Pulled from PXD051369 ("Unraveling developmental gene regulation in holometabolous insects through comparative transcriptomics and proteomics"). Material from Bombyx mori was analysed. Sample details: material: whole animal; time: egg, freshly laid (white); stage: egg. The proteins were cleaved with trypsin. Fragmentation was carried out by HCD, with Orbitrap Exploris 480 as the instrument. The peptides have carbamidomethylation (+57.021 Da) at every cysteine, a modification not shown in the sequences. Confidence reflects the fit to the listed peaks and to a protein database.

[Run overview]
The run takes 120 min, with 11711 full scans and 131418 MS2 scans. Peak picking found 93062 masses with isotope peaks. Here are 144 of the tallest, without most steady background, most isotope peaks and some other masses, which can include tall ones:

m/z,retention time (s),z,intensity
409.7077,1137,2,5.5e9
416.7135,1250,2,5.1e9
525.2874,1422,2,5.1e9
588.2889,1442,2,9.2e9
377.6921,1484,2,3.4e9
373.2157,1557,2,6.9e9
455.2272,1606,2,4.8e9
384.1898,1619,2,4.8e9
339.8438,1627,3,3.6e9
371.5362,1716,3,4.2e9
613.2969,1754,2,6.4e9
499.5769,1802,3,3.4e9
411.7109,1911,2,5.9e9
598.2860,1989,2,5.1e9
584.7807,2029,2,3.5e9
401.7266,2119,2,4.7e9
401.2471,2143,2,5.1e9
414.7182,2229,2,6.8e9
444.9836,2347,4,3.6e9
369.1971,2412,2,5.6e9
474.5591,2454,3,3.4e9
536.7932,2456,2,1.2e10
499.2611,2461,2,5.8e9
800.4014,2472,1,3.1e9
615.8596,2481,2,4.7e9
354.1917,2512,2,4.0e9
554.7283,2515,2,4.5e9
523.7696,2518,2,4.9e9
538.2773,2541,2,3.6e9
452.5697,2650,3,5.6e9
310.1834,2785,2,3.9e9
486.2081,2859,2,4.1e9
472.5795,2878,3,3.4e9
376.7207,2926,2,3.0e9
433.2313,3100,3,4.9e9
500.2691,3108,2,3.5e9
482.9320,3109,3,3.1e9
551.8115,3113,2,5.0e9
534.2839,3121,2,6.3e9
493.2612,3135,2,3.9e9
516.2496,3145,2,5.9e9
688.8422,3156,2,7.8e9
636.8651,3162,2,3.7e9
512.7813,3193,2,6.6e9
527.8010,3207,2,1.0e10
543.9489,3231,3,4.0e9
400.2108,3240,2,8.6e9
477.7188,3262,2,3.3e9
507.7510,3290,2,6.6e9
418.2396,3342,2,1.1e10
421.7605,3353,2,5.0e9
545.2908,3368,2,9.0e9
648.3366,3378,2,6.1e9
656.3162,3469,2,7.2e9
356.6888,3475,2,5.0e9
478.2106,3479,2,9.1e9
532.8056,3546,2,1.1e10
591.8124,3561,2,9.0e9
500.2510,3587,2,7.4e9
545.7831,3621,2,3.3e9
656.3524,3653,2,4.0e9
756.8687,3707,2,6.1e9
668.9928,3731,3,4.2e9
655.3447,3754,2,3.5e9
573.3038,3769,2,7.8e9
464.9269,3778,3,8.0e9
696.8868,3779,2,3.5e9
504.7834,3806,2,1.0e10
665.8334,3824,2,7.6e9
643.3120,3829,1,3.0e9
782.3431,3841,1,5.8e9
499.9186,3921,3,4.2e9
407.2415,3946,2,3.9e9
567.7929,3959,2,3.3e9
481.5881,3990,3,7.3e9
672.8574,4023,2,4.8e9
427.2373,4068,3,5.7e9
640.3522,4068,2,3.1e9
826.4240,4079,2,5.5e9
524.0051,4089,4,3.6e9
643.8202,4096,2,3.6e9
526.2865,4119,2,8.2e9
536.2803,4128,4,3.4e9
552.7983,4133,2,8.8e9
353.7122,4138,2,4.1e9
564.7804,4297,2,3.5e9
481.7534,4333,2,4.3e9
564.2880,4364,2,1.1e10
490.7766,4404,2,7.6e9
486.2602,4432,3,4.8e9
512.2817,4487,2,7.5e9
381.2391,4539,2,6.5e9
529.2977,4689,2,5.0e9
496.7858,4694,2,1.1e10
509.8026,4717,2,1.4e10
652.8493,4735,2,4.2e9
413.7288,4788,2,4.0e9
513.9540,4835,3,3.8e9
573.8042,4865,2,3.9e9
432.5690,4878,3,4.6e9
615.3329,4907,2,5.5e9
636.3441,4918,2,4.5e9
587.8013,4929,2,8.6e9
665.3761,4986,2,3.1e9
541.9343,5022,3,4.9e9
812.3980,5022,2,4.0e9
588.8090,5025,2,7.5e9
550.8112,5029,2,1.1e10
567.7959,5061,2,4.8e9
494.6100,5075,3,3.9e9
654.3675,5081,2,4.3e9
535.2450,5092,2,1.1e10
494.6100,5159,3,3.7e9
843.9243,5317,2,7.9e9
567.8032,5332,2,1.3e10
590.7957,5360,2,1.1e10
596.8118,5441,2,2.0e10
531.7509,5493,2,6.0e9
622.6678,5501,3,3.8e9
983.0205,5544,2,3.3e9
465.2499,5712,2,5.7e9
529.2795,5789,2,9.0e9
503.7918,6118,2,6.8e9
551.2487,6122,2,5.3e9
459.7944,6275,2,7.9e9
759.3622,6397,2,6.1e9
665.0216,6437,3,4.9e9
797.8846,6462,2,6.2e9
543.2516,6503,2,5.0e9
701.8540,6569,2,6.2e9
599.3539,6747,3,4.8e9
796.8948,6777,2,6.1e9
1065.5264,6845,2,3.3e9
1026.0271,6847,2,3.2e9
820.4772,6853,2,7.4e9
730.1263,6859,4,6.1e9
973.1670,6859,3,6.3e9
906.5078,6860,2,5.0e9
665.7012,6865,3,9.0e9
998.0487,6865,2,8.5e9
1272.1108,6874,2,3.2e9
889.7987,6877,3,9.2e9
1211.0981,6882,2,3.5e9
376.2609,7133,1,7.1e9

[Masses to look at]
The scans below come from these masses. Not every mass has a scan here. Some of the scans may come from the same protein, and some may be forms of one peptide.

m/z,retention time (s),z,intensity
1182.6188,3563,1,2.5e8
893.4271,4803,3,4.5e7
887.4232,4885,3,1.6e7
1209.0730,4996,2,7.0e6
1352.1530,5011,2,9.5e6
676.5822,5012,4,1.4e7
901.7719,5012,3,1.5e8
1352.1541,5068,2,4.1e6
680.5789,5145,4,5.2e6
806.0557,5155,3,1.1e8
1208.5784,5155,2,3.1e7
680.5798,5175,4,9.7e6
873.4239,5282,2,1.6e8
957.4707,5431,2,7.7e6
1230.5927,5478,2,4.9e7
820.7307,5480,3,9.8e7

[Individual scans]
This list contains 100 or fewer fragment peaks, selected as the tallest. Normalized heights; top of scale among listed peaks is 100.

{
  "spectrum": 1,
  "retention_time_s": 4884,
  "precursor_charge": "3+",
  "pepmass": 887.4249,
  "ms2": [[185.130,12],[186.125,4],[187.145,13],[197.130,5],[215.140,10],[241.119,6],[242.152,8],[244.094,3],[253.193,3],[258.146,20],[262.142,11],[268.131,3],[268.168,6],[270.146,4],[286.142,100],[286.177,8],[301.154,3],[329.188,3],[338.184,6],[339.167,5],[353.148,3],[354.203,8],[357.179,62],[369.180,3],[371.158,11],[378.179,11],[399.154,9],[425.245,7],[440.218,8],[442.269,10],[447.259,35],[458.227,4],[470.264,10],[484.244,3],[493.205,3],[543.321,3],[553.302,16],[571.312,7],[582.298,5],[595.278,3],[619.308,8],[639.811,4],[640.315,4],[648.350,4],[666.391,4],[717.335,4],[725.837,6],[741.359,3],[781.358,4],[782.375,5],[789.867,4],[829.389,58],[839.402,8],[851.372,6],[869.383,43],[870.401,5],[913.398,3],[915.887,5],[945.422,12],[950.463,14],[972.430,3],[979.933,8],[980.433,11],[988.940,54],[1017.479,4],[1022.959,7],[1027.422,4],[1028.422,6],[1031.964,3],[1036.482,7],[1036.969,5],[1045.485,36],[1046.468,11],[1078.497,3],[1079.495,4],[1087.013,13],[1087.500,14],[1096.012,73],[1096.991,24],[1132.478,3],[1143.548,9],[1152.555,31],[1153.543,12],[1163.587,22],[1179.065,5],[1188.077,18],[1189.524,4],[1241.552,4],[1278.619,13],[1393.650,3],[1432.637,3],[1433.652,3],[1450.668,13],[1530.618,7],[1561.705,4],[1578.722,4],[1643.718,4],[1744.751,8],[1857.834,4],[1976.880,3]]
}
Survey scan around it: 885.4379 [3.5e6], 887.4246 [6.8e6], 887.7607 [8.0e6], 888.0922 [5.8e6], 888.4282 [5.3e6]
Proposed peptide: DGLALTLSN(-nh3)DVQGDDGRPAYGDGKDK
Confidence: 75%
Protein: Low molecular mass lipoprotein 3 (LP3, Q00802), if the peptide is right
Labelled peaks: y_2 at 262.14, y_4 at 447.26, y_6 at 619.31, y_7 at 782.38, y_9 at 950.46, y_11 at 1163.59, y_11++ at 582.30, y_12 at 1278.62, y_12++ at 639.81, y_13 at 1393.65, y_14 at 1450.67, y_14++ at 725.84, y_15 at 1578.72, y_15++ at 789.87, y_16++ at 839.40, y_18++ at 945.42, y_19 at 1976.88, y_19++ at 988.94, y_20++ at 1045.49, y_21++ at 1096.01, y_22++ at 1152.56, y_23++ at 1188.08, b_3 at 286.14, b_4 at 357.18, b_5 at 470.26, b_6 at 571.31, y_6-H2O++ at 301.15, y_14-NH3 at 1433.65, y_15-NH3 at 1561.71, y_15-NH3++ at 781.36, y_19-H2O++ at 979.93, y_19-NH3++ at 980.43, y_20-H2O++ at 1036.48, y_20-NH3++ at 1036.97, y_21-NH3++ at 1087.50, y_22-H2O++ at 1143.55, y_23-H2O++ at 1179.07, b_3-H2O at 268.13, b_4-H2O at 339.17, b_6-H2O at 553.30, b_7-H2O at 666.39, a_3 at 258.15, a_5 at 442.27, a_6 at 543.32, internal LA at 185.13, internal GK at 186.13, internal LT-CO at 187.15, internal LT-H2O at 197.13, internal LT at 215.14, internal GLA at 242.15, internal ALT-H2O at 268.17, internal ALT at 286.18, internal SN(-nh3)DV at 399.15, y_12++ isotope at 640.32

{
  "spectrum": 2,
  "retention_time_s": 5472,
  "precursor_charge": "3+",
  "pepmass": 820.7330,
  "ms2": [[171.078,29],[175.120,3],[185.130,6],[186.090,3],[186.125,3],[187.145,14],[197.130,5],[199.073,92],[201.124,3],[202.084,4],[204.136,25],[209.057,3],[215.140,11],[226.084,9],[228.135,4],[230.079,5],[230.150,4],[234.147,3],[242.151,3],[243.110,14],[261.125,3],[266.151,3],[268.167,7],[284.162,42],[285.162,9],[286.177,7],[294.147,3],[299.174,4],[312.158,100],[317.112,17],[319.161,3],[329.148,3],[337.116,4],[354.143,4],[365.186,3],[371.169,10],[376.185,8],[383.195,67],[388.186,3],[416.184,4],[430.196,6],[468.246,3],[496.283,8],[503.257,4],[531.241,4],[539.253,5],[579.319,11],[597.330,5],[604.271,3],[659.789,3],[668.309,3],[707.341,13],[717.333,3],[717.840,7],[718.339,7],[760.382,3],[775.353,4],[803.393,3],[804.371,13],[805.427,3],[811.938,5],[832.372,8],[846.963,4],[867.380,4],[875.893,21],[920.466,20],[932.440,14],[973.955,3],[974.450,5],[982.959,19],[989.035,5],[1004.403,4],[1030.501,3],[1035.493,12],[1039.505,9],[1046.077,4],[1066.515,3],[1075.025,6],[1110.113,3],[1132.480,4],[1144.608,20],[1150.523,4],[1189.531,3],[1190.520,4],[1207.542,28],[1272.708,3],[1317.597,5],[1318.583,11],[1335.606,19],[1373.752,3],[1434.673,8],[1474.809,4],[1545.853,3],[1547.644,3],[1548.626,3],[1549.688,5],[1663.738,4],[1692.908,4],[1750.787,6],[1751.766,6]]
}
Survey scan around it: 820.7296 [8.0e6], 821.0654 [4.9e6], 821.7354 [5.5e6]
Proposed peptide: (+26)-DGLALTLSNDVQGDDGRPAYGDGK
Confidence: 90%
Protein: Low molecular mass lipoprotein 3 (LP3, Q00802)
Labelled peaks: y_2 at 204.14, y_3 at 319.16, y_4 at 376.19, y_5 at 539.25, y_7 at 707.34, y_9 at 920.47, y_10 at 1035.49, y_11 at 1150.52, y_12 at 1207.54, y_12++ at 604.27, y_13 at 1335.61, y_13++ at 668.31, y_14 at 1434.67, y_14++ at 717.84, y_15 at 1549.69, y_15++ at 775.35, y_16 at 1663.74, y_16++ at 832.37, y_17 at 1750.79, y_17++ at 875.89, y_18++ at 932.44, y_19++ at 982.96, y_20++ at 1039.51, y_21++ at 1075.03, b_2 at 199.07, b_3 at 312.16, b_4 at 383.20, b_5 at 496.28, b_6 at 597.33, y_2-H2O at 186.13, y_5-H2O++ at 261.13, y_12-H2O at 1189.53, y_12-NH3 at 1190.52, y_13-H2O at 1317.60, y_13-NH3 at 1318.58, y_13-NH3++ at 659.79, y_17-NH3++ at 867.38, y_19-H2O++ at 973.96, y_19-NH3++ at 974.45, y_20-H2O++ at 1030.50, y_21-NH3++ at 1066.52, b_3-H2O at 294.15, b_4-H2O at 365.19, b_6-H2O at 579.32, a_2 at 171.08, a_3 at 284.16, internal LA at 185.13, internal QG at 186.09, internal LT-CO at 187.15, internal LT-H2O at 197.13, internal LS at 201.12, internal SN at 202.08, internal LT at 215.14, internal VQ at 228.14, internal ND at 230.08, internal GLA at 242.15, internal ALT-H2O at 268.17, internal ALT at 286.18, internal SND at 317.11, internal NDV at 329.15, internal SNDV at 416.18, internal LSND at 430.20, y_14++ isotope at 718.34

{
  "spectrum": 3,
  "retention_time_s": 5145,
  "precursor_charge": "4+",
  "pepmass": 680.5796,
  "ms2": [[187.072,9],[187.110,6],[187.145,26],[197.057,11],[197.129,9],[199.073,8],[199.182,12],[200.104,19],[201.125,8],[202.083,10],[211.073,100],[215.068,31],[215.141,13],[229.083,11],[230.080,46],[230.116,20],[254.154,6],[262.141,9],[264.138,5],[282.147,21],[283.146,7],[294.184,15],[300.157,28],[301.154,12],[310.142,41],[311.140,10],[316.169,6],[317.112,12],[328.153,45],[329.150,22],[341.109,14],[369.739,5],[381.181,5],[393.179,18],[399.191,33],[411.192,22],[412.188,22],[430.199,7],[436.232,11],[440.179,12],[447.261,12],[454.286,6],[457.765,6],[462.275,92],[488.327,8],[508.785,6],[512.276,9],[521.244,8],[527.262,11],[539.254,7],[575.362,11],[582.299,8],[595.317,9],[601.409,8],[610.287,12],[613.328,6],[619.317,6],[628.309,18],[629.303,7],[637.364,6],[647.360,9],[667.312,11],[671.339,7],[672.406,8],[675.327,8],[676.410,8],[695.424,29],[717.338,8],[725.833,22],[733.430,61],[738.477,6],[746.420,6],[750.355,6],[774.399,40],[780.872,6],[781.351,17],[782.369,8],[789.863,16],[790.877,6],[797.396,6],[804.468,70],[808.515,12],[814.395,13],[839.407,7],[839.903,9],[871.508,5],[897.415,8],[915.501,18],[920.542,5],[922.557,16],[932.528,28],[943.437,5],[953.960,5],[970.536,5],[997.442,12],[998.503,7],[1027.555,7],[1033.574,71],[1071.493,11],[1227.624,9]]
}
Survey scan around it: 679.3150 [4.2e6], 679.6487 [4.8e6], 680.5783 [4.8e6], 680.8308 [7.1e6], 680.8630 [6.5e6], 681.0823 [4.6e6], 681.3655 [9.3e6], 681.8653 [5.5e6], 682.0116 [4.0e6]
Proposed peptide: (ac)-DGLALTLSNDVQGDDGRPAYGDGKDK
Confidence: 70%
Protein: Low molecular mass lipoprotein 3 (LP3, Q00802), if the peptide is right
Labelled peaks: y_2 at 262.14, y_4 at 447.26, y_6 at 619.32, y_7 at 782.37, y_11++ at 582.30, y_14++ at 725.83, y_15++ at 789.86, y_16++ at 839.41, y_19++ at 997.44, b_2 at 215.07, b_3 at 328.15, b_4 at 399.19, b_5 at 512.28, b_6 at 613.33, y_3-NH3++ at 187.11, y_6-H2O++ at 301.15, y_14-NH3++ at 717.34, y_15-H2O++ at 780.87, y_15-NH3++ at 781.35, b_2-H2O at 197.06, b_3-H2O at 310.14, b_4-H2O at 381.18, b_6-H2O at 595.32, a_2 at 187.07, a_3 at 300.16, internal GDG at 230.08, internal SND at 317.11, internal NDV at 329.15, internal LSND at 430.20, y_16++ isotope at 839.90

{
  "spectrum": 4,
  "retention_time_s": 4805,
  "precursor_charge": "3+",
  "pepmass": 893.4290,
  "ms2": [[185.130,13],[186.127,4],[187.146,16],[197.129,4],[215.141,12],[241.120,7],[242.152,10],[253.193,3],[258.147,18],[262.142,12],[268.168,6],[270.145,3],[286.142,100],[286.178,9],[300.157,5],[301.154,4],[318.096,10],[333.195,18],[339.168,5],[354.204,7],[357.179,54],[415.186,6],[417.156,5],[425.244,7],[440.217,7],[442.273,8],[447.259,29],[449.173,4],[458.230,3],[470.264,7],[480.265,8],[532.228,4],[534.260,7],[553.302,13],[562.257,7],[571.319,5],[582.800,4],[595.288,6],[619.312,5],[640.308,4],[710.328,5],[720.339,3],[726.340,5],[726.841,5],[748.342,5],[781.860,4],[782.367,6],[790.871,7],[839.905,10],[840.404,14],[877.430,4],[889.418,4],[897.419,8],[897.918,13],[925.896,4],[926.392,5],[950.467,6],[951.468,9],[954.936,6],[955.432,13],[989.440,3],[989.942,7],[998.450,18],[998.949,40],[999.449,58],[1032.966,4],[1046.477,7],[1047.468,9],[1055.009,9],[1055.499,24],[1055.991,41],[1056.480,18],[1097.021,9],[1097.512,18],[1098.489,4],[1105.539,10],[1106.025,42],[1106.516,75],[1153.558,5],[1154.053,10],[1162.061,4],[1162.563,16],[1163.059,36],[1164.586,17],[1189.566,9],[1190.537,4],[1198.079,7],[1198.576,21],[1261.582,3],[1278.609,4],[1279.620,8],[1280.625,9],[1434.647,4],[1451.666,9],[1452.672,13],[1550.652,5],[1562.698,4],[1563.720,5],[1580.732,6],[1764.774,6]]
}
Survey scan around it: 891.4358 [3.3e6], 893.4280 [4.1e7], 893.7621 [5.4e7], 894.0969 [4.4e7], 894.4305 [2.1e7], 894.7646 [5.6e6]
Proposed peptide: DGLALTLSNDVQGDDGR(cit)PAYGDGKDK
Confidence: 35%
Protein: Low molecular mass lipoprotein 3 (LP3, Q00802), if the peptide is right
Labelled peaks: y_2 at 262.14, y_4 at 447.26, y_6 at 619.31, y_7 at 782.37, y_9 at 950.47, y_11 at 1164.59, y_11++ at 582.80, y_12 at 1279.62, y_12++ at 640.31, y_14 at 1451.67, y_14++ at 726.34, y_16++ at 839.91, y_17++ at 897.42, b_3 at 286.14, b_4 at 357.18, b_5 at 470.26, b_6 at 571.32, y_6-H2O++ at 301.15, y_12-H2O at 1261.58, y_14-NH3 at 1434.65, y_15-NH3 at 1562.70, y_15-NH3++ at 781.86, y_19-NH3++ at 989.44, b_4-H2O at 339.17, b_6-H2O at 553.30, a_3 at 258.15, a_5 at 442.27, internal GLA at 242.15, internal ALT-H2O at 268.17, internal ALT at 286.18, y_14++ isotope at 726.84, y_16++ isotope at 840.40, y_17++ isotope at 897.92, y_19-NH3++ isotope at 989.94, y_12 isotope at 1280.63, y_14 isotope at 1452.67

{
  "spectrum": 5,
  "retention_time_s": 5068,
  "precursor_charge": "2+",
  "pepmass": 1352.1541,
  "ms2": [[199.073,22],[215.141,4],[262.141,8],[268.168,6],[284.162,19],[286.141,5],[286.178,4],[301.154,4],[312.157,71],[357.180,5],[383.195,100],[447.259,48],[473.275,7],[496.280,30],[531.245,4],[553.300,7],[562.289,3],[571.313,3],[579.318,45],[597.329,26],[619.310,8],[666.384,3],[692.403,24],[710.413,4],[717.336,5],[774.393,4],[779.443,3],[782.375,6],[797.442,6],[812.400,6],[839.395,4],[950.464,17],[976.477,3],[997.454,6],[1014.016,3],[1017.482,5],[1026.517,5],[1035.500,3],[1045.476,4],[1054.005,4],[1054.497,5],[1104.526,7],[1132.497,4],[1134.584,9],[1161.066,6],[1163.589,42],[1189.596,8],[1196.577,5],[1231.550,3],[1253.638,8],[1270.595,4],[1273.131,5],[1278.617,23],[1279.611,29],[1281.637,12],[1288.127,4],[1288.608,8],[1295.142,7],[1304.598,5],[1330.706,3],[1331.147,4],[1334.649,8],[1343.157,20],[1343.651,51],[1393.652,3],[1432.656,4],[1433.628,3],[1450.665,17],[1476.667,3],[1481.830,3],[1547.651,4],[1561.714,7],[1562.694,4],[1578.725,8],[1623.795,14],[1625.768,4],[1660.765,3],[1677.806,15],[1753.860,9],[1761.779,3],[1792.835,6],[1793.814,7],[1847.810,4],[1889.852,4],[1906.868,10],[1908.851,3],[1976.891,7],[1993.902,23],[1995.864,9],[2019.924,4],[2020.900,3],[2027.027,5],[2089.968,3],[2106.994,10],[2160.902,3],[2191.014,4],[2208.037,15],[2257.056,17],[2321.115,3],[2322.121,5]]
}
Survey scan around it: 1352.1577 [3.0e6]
Compared with scan 2, the neutral mass is about 243.12 Da heavier. Recurring here: scan 2's b_2, b_3, b_4, b_5 and b_6. Moved by the same mass: scan 2's y_2 to 447.26 (y_4 here), y_3 to 562.29 (y_5 here), y_4 to 619.31 (y_6 here), y_5 to 782.38 (y_7 here), y_7 to 950.46 (y_9 here).
Proposed peptide: (+26)-DGLALTLSNDVQGDDGRPAYGDGKDK
Confidence: 90%
Protein: Low molecular mass lipoprotein 3 (LP3, Q00802)
Labelled peaks: y_2 at 262.14, y_4 at 447.26, y_5 at 562.29, y_6 at 619.31, y_7 at 782.38, y_9 at 950.46, y_11 at 1163.59, y_12 at 1278.62, y_13 at 1393.65, y_14 at 1450.67, y_15 at 1578.73, y_16 at 1677.81, y_16++ at 839.40, y_17 at 1792.84, y_18 at 1906.87, y_19 at 1993.90, y_19++ at 997.45, y_20 at 2106.99, y_20++ at 1054.01, y_21 at 2208.04, y_21++ at 1104.53, y_22 at 2321.12, y_22++ at 1161.07, y_23++ at 1196.58, y_25++ at 1281.64, b_2 at 199.07, b_3 at 312.16, b_4 at 383.20, b_5 at 496.28, b_6 at 597.33, b_7 at 710.41, b_8 at 797.44, b_10 at 1026.52, b_12 at 1253.64, b_17 at 1753.86, b_22 at 2257.06, y_14-H2O at 1432.66, y_14-NH3 at 1433.63, y_16-NH3 at 1660.77, y_18-NH3 at 1889.85, y_20-NH3 at 2089.97, y_20-NH3++ at 1045.48, y_21-NH3 at 2191.01, y_25-NH3++ at 1273.13, b_6-H2O at 579.32, b_7-H2O at 692.40, b_8-H2O at 779.44, b_25-NH3++ at 1270.60, a_3 at 284.16, precursor-H2O++ at 1343.16, precursor-NH3++ at 1343.65, internal LT at 215.14, internal ALT-H2O at 268.17, internal ALT at 286.18, internal DGK at 301.15, y_20++ isotope at 1054.50, y_12 isotope at 1279.61, y_22 isotope at 2322.12

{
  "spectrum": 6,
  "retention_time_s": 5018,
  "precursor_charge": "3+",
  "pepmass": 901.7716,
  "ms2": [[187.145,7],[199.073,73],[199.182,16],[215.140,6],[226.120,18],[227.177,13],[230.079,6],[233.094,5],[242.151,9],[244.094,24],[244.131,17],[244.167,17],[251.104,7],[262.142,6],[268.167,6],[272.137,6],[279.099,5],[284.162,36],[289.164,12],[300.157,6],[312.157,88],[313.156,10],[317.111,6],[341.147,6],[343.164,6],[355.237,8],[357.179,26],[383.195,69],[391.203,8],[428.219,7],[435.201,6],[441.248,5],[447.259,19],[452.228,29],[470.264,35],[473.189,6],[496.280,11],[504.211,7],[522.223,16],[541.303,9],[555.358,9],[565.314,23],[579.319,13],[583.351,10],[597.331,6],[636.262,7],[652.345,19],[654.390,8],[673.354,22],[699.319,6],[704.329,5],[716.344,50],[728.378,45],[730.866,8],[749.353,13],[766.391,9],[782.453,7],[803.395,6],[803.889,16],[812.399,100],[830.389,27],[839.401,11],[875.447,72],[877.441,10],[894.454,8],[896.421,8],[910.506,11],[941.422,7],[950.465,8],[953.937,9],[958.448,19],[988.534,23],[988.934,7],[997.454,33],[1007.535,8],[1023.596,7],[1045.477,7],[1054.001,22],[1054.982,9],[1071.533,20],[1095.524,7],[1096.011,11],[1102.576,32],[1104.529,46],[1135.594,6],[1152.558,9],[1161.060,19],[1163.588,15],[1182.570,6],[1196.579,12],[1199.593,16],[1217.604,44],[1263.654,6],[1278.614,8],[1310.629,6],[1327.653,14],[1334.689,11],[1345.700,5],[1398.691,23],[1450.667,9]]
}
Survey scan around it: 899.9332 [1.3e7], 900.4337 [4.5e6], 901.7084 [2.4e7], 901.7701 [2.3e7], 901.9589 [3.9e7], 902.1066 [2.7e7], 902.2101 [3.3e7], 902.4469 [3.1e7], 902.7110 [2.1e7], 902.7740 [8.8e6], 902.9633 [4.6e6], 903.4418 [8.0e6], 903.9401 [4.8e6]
Same neutral mass as scan 5, in a different charge state. Recurring here: scan 5's y_12, y_14, y_16++, y_19++, y_20++, y_21++, y_22++ and y_23++.
Proposed peptide: (+26)-DGLALTLSNDVQGDDGRPAYGDGKDK
Confidence: 85%
Protein: Low molecular mass lipoprotein 3 (LP3, Q00802)
Labelled peaks: y_2 at 262.14, y_4 at 447.26, y_9 at 950.47, y_11 at 1163.59, y_12 at 1278.61, y_14 at 1450.67, y_16++ at 839.40, y_18++ at 953.94, y_19++ at 997.45, y_20++ at 1054.00, y_21++ at 1104.53, y_22++ at 1161.06, y_23++ at 1196.58, b_2 at 199.07, b_3 at 312.16, b_4 at 383.20, b_5 at 496.28, b_6 at 597.33, y_2-H2O at 244.13, y_16-H2O++ at 830.39, y_19-NH3++ at 988.93, y_20-NH3++ at 1045.48, y_21-H2O++ at 1095.52, y_21-NH3++ at 1096.01, y_22-NH3++ at 1152.56, b_6-H2O at 579.32, a_3 at 284.16, internal GDG at 230.08, internal GLA at 242.15, internal SND at 317.11, internal DVQ at 343.16, internal GLAL at 355.24, internal PAYGD at 504.21

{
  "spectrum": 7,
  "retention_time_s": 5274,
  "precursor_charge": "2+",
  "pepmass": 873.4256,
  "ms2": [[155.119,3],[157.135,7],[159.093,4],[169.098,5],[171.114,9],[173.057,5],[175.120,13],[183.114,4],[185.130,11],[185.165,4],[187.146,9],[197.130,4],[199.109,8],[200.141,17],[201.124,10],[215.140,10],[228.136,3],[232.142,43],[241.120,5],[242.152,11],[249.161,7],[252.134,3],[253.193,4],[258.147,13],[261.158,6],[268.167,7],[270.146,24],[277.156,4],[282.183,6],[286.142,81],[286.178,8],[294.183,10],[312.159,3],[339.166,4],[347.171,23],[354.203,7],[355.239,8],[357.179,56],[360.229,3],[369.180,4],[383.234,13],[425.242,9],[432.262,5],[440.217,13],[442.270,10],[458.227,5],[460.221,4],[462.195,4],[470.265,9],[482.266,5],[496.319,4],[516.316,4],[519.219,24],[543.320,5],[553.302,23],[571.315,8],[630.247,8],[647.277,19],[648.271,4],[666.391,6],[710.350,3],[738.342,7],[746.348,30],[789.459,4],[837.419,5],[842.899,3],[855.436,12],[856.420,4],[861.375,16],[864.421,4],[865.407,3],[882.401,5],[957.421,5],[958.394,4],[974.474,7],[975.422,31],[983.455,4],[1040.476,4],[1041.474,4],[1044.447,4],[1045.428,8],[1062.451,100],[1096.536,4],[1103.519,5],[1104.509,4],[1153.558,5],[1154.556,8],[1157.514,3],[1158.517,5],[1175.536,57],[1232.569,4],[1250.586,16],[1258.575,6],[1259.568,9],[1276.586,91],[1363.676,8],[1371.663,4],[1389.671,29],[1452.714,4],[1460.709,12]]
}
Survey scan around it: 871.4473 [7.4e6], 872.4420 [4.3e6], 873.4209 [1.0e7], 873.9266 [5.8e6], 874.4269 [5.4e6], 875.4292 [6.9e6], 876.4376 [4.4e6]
Proposed peptide: DGLALTLSNDVQGDDGR
Confidence: 99%
Protein: Low molecular mass lipoprotein 3 (LP3, Q00802) (or a close relative)
Labelled peaks: y_1 at 175.12, y_2 at 232.14, y_3 at 347.17, y_4 at 462.20, y_5 at 519.22, y_6 at 647.28, y_7 at 746.35, y_8 at 861.38, y_9 at 975.42, y_10 at 1062.45, y_11 at 1175.54, y_12 at 1276.59, y_13 at 1389.67, y_14 at 1460.71, b_2 at 173.06, b_3 at 286.14, b_4 at 357.18, b_5 at 470.27, b_6 at 571.32, y_6-NH3 at 630.25, y_9-NH3 at 958.39, y_10-H2O at 1044.45, y_10-NH3 at 1045.43, y_11-NH3 at 1158.52, y_12-H2O at 1258.58, y_12-NH3 at 1259.57, y_13-H2O at 1371.66, b_4-H2O at 339.17, b_6-H2O at 553.30, b_7-H2O at 666.39, a_3 at 258.15, a_5 at 442.27, a_6 at 543.32, precursor-H2O++ at 864.42, internal LA-CO at 157.14, internal GL at 171.11, internal LS-H2O at 183.11, internal LA at 185.13, internal LT-CO at 187.15, internal LT-H2O at 197.13, internal VQ-CO at 200.14, internal LS at 201.12, internal LT at 215.14, internal VQ at 228.14, internal GLA at 242.15, internal ALT-H2O at 268.17, internal ALT at 286.18, internal GLAL at 355.24

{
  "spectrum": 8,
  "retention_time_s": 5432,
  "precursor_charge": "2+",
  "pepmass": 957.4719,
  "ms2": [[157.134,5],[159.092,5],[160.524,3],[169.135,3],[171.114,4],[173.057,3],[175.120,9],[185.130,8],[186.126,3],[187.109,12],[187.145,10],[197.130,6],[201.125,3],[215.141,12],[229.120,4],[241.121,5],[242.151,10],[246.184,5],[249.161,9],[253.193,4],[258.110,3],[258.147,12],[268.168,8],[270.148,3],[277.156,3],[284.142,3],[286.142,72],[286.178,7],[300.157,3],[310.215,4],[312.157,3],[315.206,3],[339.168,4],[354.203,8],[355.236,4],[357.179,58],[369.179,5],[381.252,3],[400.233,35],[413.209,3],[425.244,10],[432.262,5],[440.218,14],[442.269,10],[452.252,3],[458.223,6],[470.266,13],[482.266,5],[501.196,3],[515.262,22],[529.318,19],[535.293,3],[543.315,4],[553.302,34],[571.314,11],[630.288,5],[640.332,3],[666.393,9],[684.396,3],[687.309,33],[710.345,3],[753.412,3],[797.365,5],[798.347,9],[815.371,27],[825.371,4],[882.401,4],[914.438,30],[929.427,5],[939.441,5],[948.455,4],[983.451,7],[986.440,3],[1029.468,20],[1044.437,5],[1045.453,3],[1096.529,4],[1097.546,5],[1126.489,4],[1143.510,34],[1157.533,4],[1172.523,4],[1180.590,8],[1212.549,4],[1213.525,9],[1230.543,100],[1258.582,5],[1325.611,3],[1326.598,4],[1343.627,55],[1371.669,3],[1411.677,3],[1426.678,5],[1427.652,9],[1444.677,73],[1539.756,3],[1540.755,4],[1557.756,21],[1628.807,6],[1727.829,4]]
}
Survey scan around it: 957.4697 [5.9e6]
Against scan 7, the neutral mass is about 168.09 Da heavier. Shared peaks include scan 7's b_2, b_3, b_4, b_5 and b_6. Moved by the same mass: scan 7's y_2 to 400.23 (y_4 here), y_3 to 515.26 (y_5 here), y_4 to 630.29 (y_6 here), y_5 to 687.31 (y_7 here), y_6 to 815.37 (y_8 here).
Proposed peptide: DGLALTLSNDVQGDDGRPA
Confidence: 99%
Protein: Low molecular mass lipoprotein 3 (LP3, Q00802) (or a close relative)
Labelled peaks: y_2 at 187.11, y_4 at 400.23, y_5 at 515.26, y_6 at 630.29, y_7 at 687.31, y_8 at 815.37, y_9 at 914.44, y_10 at 1029.47, y_11 at 1143.51, y_12 at 1230.54, y_13 at 1343.63, y_14 at 1444.68, y_15 at 1557.76, y_16 at 1628.81, b_2 at 173.06, b_3 at 286.14, b_4 at 357.18, b_5 at 470.27, b_6 at 571.31, b_7 at 684.40, b_17 at 1727.83, y_8-H2O at 797.37, y_8-NH3 at 798.35, y_11-NH3 at 1126.49, y_12-NH3 at 1213.53, y_13-H2O at 1325.61, y_13-NH3 at 1326.60, y_14-H2O at 1426.68, y_14-NH3 at 1427.65, y_15-H2O at 1539.76, b_4-H2O at 339.17, b_5-H2O at 452.25, b_6-H2O at 553.30, b_7-H2O at 666.39, b_8-H2O at 753.41, a_3 at 258.15, a_5 at 442.27, a_6 at 543.32, internal LA-CO at 157.13, internal GL at 171.11, internal LA at 185.13, internal LT-CO at 187.15, internal LT-H2O at 197.13, internal LS at 201.13, internal LT at 215.14, internal GLA at 242.15, internal ALT-H2O at 268.17, internal ALT at 286.18, internal GLAL at 355.24, y_15-H2O isotope at 1540.76

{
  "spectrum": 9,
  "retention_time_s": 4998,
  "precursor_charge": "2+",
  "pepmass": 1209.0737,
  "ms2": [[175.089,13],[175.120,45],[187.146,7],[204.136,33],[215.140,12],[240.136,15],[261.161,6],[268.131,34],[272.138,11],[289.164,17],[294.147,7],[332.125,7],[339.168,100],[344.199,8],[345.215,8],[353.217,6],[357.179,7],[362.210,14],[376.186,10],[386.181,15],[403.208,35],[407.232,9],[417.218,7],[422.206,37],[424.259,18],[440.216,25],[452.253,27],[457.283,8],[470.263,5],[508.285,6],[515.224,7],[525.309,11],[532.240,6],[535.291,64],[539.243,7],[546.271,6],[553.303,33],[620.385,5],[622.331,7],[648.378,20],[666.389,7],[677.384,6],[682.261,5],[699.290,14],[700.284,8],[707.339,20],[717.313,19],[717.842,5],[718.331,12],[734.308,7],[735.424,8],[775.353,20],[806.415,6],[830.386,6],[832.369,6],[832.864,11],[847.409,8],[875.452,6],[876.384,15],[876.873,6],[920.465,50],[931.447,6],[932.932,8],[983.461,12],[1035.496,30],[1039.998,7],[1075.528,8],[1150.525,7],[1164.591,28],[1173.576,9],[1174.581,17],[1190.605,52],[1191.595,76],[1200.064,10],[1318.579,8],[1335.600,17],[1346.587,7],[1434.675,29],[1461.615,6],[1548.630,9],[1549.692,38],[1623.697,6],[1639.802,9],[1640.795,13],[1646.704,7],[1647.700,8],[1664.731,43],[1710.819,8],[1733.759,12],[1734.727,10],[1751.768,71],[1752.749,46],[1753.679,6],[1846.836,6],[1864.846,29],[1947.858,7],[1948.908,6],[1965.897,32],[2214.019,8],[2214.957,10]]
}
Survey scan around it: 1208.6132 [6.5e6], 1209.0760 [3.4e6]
Against scan 2, the neutral mass is about 43.04 Da lighter. The peaks in common include that scan's y_9, y_10, y_11, y_13, y_14, y_14++, y_15 and y_15++.
Proposed peptide: DGLALTLSN(-nh3)DVQGDDGRPAYGDGK
Confidence: 70%
Protein: Low molecular mass lipoprotein 3 (LP3, Q00802), if the peptide is right
Labelled peaks: y_2 at 204.14, y_4 at 376.19, y_5 at 539.24, y_7 at 707.34, y_9 at 920.47, y_10 at 1035.50, y_11 at 1150.53, y_13 at 1335.60, y_14 at 1434.68, y_14++ at 717.84, y_15 at 1549.69, y_15++ at 775.35, y_16 at 1646.70, y_17 at 1733.76, y_18 at 1846.84, y_19 at 1947.86, b_4 at 357.18, b_5 at 470.26, b_10 at 983.46, b_17 at 1710.82, b_22 at 2214.02, y_13-NH3 at 1318.58, b_3-H2O at 268.13, b_4-H2O at 339.17, b_5-H2O at 452.25, b_6-H2O at 553.30, b_7-H2O at 666.39, b_17-NH3++ at 847.41, b_19-NH3++ at 931.45, precursor-H2O++ at 1200.06, y_16 isotope at 1647.70

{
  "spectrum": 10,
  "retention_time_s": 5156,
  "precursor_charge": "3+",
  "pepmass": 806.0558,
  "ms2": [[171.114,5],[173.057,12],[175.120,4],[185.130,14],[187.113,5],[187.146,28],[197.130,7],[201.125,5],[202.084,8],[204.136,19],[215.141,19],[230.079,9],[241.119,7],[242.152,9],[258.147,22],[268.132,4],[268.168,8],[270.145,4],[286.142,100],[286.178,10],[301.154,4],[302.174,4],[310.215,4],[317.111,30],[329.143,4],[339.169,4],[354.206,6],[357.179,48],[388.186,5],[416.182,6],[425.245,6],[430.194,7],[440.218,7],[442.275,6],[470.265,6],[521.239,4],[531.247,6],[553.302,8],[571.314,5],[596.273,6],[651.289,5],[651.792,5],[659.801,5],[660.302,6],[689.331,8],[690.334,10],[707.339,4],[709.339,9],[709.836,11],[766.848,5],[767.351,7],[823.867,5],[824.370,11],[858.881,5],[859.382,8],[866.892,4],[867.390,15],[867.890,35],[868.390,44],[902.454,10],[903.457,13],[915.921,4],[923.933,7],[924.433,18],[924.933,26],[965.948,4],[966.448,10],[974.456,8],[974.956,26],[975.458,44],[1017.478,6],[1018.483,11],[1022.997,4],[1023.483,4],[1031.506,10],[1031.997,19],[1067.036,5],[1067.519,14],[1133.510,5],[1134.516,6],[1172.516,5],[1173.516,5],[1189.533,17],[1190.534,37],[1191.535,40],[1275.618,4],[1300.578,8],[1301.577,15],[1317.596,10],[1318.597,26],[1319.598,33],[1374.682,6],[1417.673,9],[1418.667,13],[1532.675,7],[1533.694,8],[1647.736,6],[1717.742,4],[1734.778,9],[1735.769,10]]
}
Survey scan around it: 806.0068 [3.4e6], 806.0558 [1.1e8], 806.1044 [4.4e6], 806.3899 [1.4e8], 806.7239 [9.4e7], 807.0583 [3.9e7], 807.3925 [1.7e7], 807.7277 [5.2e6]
Against scan 8, this peptide measures about 502.22 Da heavier. Recurring here: scan 8's b_2, b_3, b_4, b_5 and b_6. Shifted by that mass: that scan's y_2 to 689.33 (y_7 here), y_4 to 902.45 (y_9 here), y_5 to 1017.48 (y_10 here), y_7 to 1189.53 (y_12 here), y_8 to 1317.60 (y_13 here).
Proposed peptide: DGLALTLSNDVQGDDGRPAYGD(-h2o)GK
Confidence: 85%
Protein: Low molecular mass lipoprotein 3 (LP3, Q00802)
Labelled peaks: y_2 at 204.14, y_3 at 301.15, y_5 at 521.24, y_7 at 689.33, y_9 at 902.45, y_10 at 1017.48, y_12 at 1189.53, y_13 at 1317.60, y_17++ at 866.89, b_2 at 173.06, b_3 at 286.14, b_4 at 357.18, b_5 at 470.27, b_6 at 571.31, y_12-NH3 at 1172.52, b_3-H2O at 268.13, b_4-H2O at 339.17, b_6-H2O at 553.30, a_3 at 258.15, internal GLA at 242.15, internal ALT-H2O at 268.17, internal ALT at 286.18, internal TLS at 302.17, internal SND at 317.11, internal SNDV at 416.18, internal LSND at 430.19, y_12-NH3 isotope at 1173.52

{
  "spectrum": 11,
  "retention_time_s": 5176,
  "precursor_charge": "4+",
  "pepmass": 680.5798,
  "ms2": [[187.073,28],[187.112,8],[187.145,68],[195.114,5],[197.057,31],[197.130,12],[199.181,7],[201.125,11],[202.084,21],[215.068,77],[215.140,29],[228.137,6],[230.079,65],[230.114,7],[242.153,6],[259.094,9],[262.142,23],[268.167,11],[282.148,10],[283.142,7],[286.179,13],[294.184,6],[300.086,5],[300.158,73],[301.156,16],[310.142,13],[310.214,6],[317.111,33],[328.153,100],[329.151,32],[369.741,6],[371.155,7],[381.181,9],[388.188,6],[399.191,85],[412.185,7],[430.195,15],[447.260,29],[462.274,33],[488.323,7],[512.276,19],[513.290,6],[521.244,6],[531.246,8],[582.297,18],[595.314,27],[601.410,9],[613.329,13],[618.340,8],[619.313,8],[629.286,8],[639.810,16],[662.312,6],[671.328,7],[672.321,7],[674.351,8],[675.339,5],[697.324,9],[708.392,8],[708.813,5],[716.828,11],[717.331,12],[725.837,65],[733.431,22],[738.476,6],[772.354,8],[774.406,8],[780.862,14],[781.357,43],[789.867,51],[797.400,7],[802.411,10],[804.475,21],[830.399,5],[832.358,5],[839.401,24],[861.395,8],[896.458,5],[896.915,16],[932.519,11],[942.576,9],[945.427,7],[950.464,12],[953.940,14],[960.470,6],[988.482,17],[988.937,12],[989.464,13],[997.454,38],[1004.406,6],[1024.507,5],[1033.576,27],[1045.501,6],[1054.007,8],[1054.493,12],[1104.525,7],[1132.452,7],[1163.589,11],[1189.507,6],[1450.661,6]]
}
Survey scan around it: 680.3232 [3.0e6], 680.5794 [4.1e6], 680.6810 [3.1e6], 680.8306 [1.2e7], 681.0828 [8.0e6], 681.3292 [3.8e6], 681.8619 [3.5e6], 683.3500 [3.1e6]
Against scan 5, this peptide measures about 16.00 Da heavier. Recurring here: scan 5's y_4, y_6, y_9, y_11, y_14, y_16++, y_19++ and y_21++. Shifted by that mass: scan 5's b_2 to 215.07, b_3 to 328.15, b_4 to 399.19, b_5 to 512.28, b_6 to 613.33.
Proposed peptide: (ac)-DGLALTLSNDVQGDDGRPAYGDGKDK
Confidence: 65%
Protein: Low molecular mass lipoprotein 3 (LP3, Q00802), if the peptide is right
Labelled peaks: y_2 at 262.14, y_4 at 447.26, y_6 at 619.31, y_9 at 950.46, y_11 at 1163.59, y_11++ at 582.30, y_12++ at 639.81, y_13++ at 697.32, y_14 at 1450.66, y_14++ at 725.84, y_15++ at 789.87, y_16++ at 839.40, y_17++ at 896.92, y_18++ at 953.94, y_19++ at 997.45, y_21++ at 1104.53, b_2 at 215.07, b_3 at 328.15, b_4 at 399.19, b_5 at 512.28, b_6 at 613.33, y_6-H2O++ at 301.16, y_14-H2O++ at 716.83, y_15-H2O++ at 780.86, y_15-NH3++ at 781.36, y_16-H2O++ at 830.40, y_18-NH3++ at 945.43, y_19-NH3++ at 988.94, b_2-H2O at 197.06, b_3-H2O at 310.14, b_4-H2O at 381.18, b_6-H2O at 595.31, b_7-H2O at 708.39, b_10-H2O at 1024.51, b_19-H2O++ at 960.47, a_2 at 187.07, a_3 at 300.16, internal LT-CO at 187.15, internal LT-H2O at 197.13, internal LS at 201.13, internal SN at 202.08, internal LT at 215.14, internal VQ at 228.14, internal ND at 230.08, internal GLA at 242.15, internal ALT-H2O at 268.17, internal ALT at 286.18, internal SND at 317.11, internal LSND at 430.20, y_14-H2O++ isotope at 717.33

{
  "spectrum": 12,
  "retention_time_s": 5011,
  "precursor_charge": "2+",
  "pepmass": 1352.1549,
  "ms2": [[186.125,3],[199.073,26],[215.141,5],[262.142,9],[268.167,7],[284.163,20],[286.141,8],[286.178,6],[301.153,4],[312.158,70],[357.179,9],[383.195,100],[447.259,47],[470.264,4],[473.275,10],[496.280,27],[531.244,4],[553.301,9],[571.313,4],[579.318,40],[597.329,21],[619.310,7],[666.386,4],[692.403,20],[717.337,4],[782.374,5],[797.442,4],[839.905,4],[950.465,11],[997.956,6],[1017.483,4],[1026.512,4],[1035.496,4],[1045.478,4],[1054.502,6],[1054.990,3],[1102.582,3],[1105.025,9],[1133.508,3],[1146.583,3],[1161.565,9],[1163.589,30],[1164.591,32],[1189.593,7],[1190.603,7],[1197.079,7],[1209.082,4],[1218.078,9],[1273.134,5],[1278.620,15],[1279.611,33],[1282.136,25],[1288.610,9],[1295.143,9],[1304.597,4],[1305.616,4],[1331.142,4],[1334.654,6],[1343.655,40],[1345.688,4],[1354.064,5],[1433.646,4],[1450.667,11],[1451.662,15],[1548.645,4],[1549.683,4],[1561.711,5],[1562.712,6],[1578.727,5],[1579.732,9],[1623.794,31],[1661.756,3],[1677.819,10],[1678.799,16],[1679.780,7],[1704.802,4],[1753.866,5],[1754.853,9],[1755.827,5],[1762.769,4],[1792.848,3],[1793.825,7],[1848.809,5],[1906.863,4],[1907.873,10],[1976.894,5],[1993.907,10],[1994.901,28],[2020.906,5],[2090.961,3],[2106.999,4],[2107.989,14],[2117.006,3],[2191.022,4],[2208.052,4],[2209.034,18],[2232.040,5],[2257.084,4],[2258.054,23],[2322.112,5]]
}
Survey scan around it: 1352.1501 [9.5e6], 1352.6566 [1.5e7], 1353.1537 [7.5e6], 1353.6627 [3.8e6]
The same precursor as scan 5. Shared peaks include that scan's y_11, y_12, y_14, y_15, y_18, y_19, y_20 and y_21.
Proposed peptide: (+26)-DGLALTLSNDVQGDDGRPAYGDGKDK
Confidence: 90%
Protein: Low molecular mass lipoprotein 3 (LP3, Q00802)
Labelled peaks: y_2 at 262.14, y_4 at 447.26, y_6 at 619.31, y_7 at 782.37, y_9 at 950.47, y_11 at 1163.59, y_12 at 1278.62, y_14 at 1450.67, y_15 at 1578.73, y_18 at 1906.86, y_19 at 1993.91, y_20 at 2107.00, y_21 at 2208.05, b_2 at 199.07, b_3 at 312.16, b_4 at 383.20, b_5 at 496.28, b_6 at 597.33, b_8 at 797.44, b_10 at 1026.51, y_14-NH3 at 1433.65, y_15-NH3 at 1561.71, y_20-NH3++ at 1045.48, y_21-NH3 at 2191.02, b_6-H2O at 579.32, b_7-H2O at 692.40, b_16-H2O at 1579.73, a_3 at 284.16, precursor-NH3++ at 1343.66, internal GK at 186.13, internal LT at 215.14, internal ALT-H2O at 268.17, internal ALT at 286.18, internal DGK at 301.15, y_11 isotope at 1164.59, y_14 isotope at 1451.66, y_15-NH3 isotope at 1562.71

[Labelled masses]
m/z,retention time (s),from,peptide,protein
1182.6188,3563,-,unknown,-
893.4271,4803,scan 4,DGLALTLSNDVQGDDGR(cit)PAYGDGKDK (only a guess),"LP3, if the peptide is right"
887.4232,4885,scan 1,DGLALTLSN(-nh3)DVQGDDGRPAYGDGKDK (uncertain),"LP3, if the peptide is right"
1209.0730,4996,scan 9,DGLALTLSN(-nh3)DVQGDDGRPAYGDGK (uncertain),"LP3, if the peptide is right"
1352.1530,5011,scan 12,(+26)-DGLALTLSNDVQGDDGRPAYGDGKDK,LP3
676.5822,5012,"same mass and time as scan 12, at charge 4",(+26)-DGLALTLSNDVQGDDGRPAYGDGKDK,LP3
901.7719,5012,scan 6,(+26)-DGLALTLSNDVQGDDGRPAYGDGKDK,LP3
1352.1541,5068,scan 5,(+26)-DGLALTLSNDVQGDDGRPAYGDGKDK,LP3
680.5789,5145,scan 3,(ac)-DGLALTLSNDVQGDDGRPAYGDGKDK (uncertain),"LP3, if the peptide is right"
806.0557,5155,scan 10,DGLALTLSNDVQGDDGRPAYGD(-h2o)GK,LP3
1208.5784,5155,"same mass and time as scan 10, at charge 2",DGLALTLSNDVQGDDGRPAYGD(-h2o)GK,LP3
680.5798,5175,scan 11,(ac)-DGLALTLSNDVQGDDGRPAYGDGKDK (uncertain),"LP3, if the peptide is right"
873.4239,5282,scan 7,DGLALTLSNDVQGDDGR,LP3 (or a close relative)
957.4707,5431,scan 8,DGLALTLSNDVQGDDGRPA,LP3 (or a close relative)
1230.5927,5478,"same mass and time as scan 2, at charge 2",(+26)-DGLALTLSNDVQGDDGRPAYGDGK,LP3
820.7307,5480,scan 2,(+26)-DGLALTLSNDVQGDDGRPAYGDGK,LP3

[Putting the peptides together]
- Scans 2, 5, 6, 7, 8, 10 and 12: 4 peptides of Low molecular mass lipoprotein 3 (LP3, Q00802). These scans cover residues 114-139 of its 256 residues. 2 of the peptides could also come from a close relative. Scans 1, 3, 4, 9 and 11 may belong here too.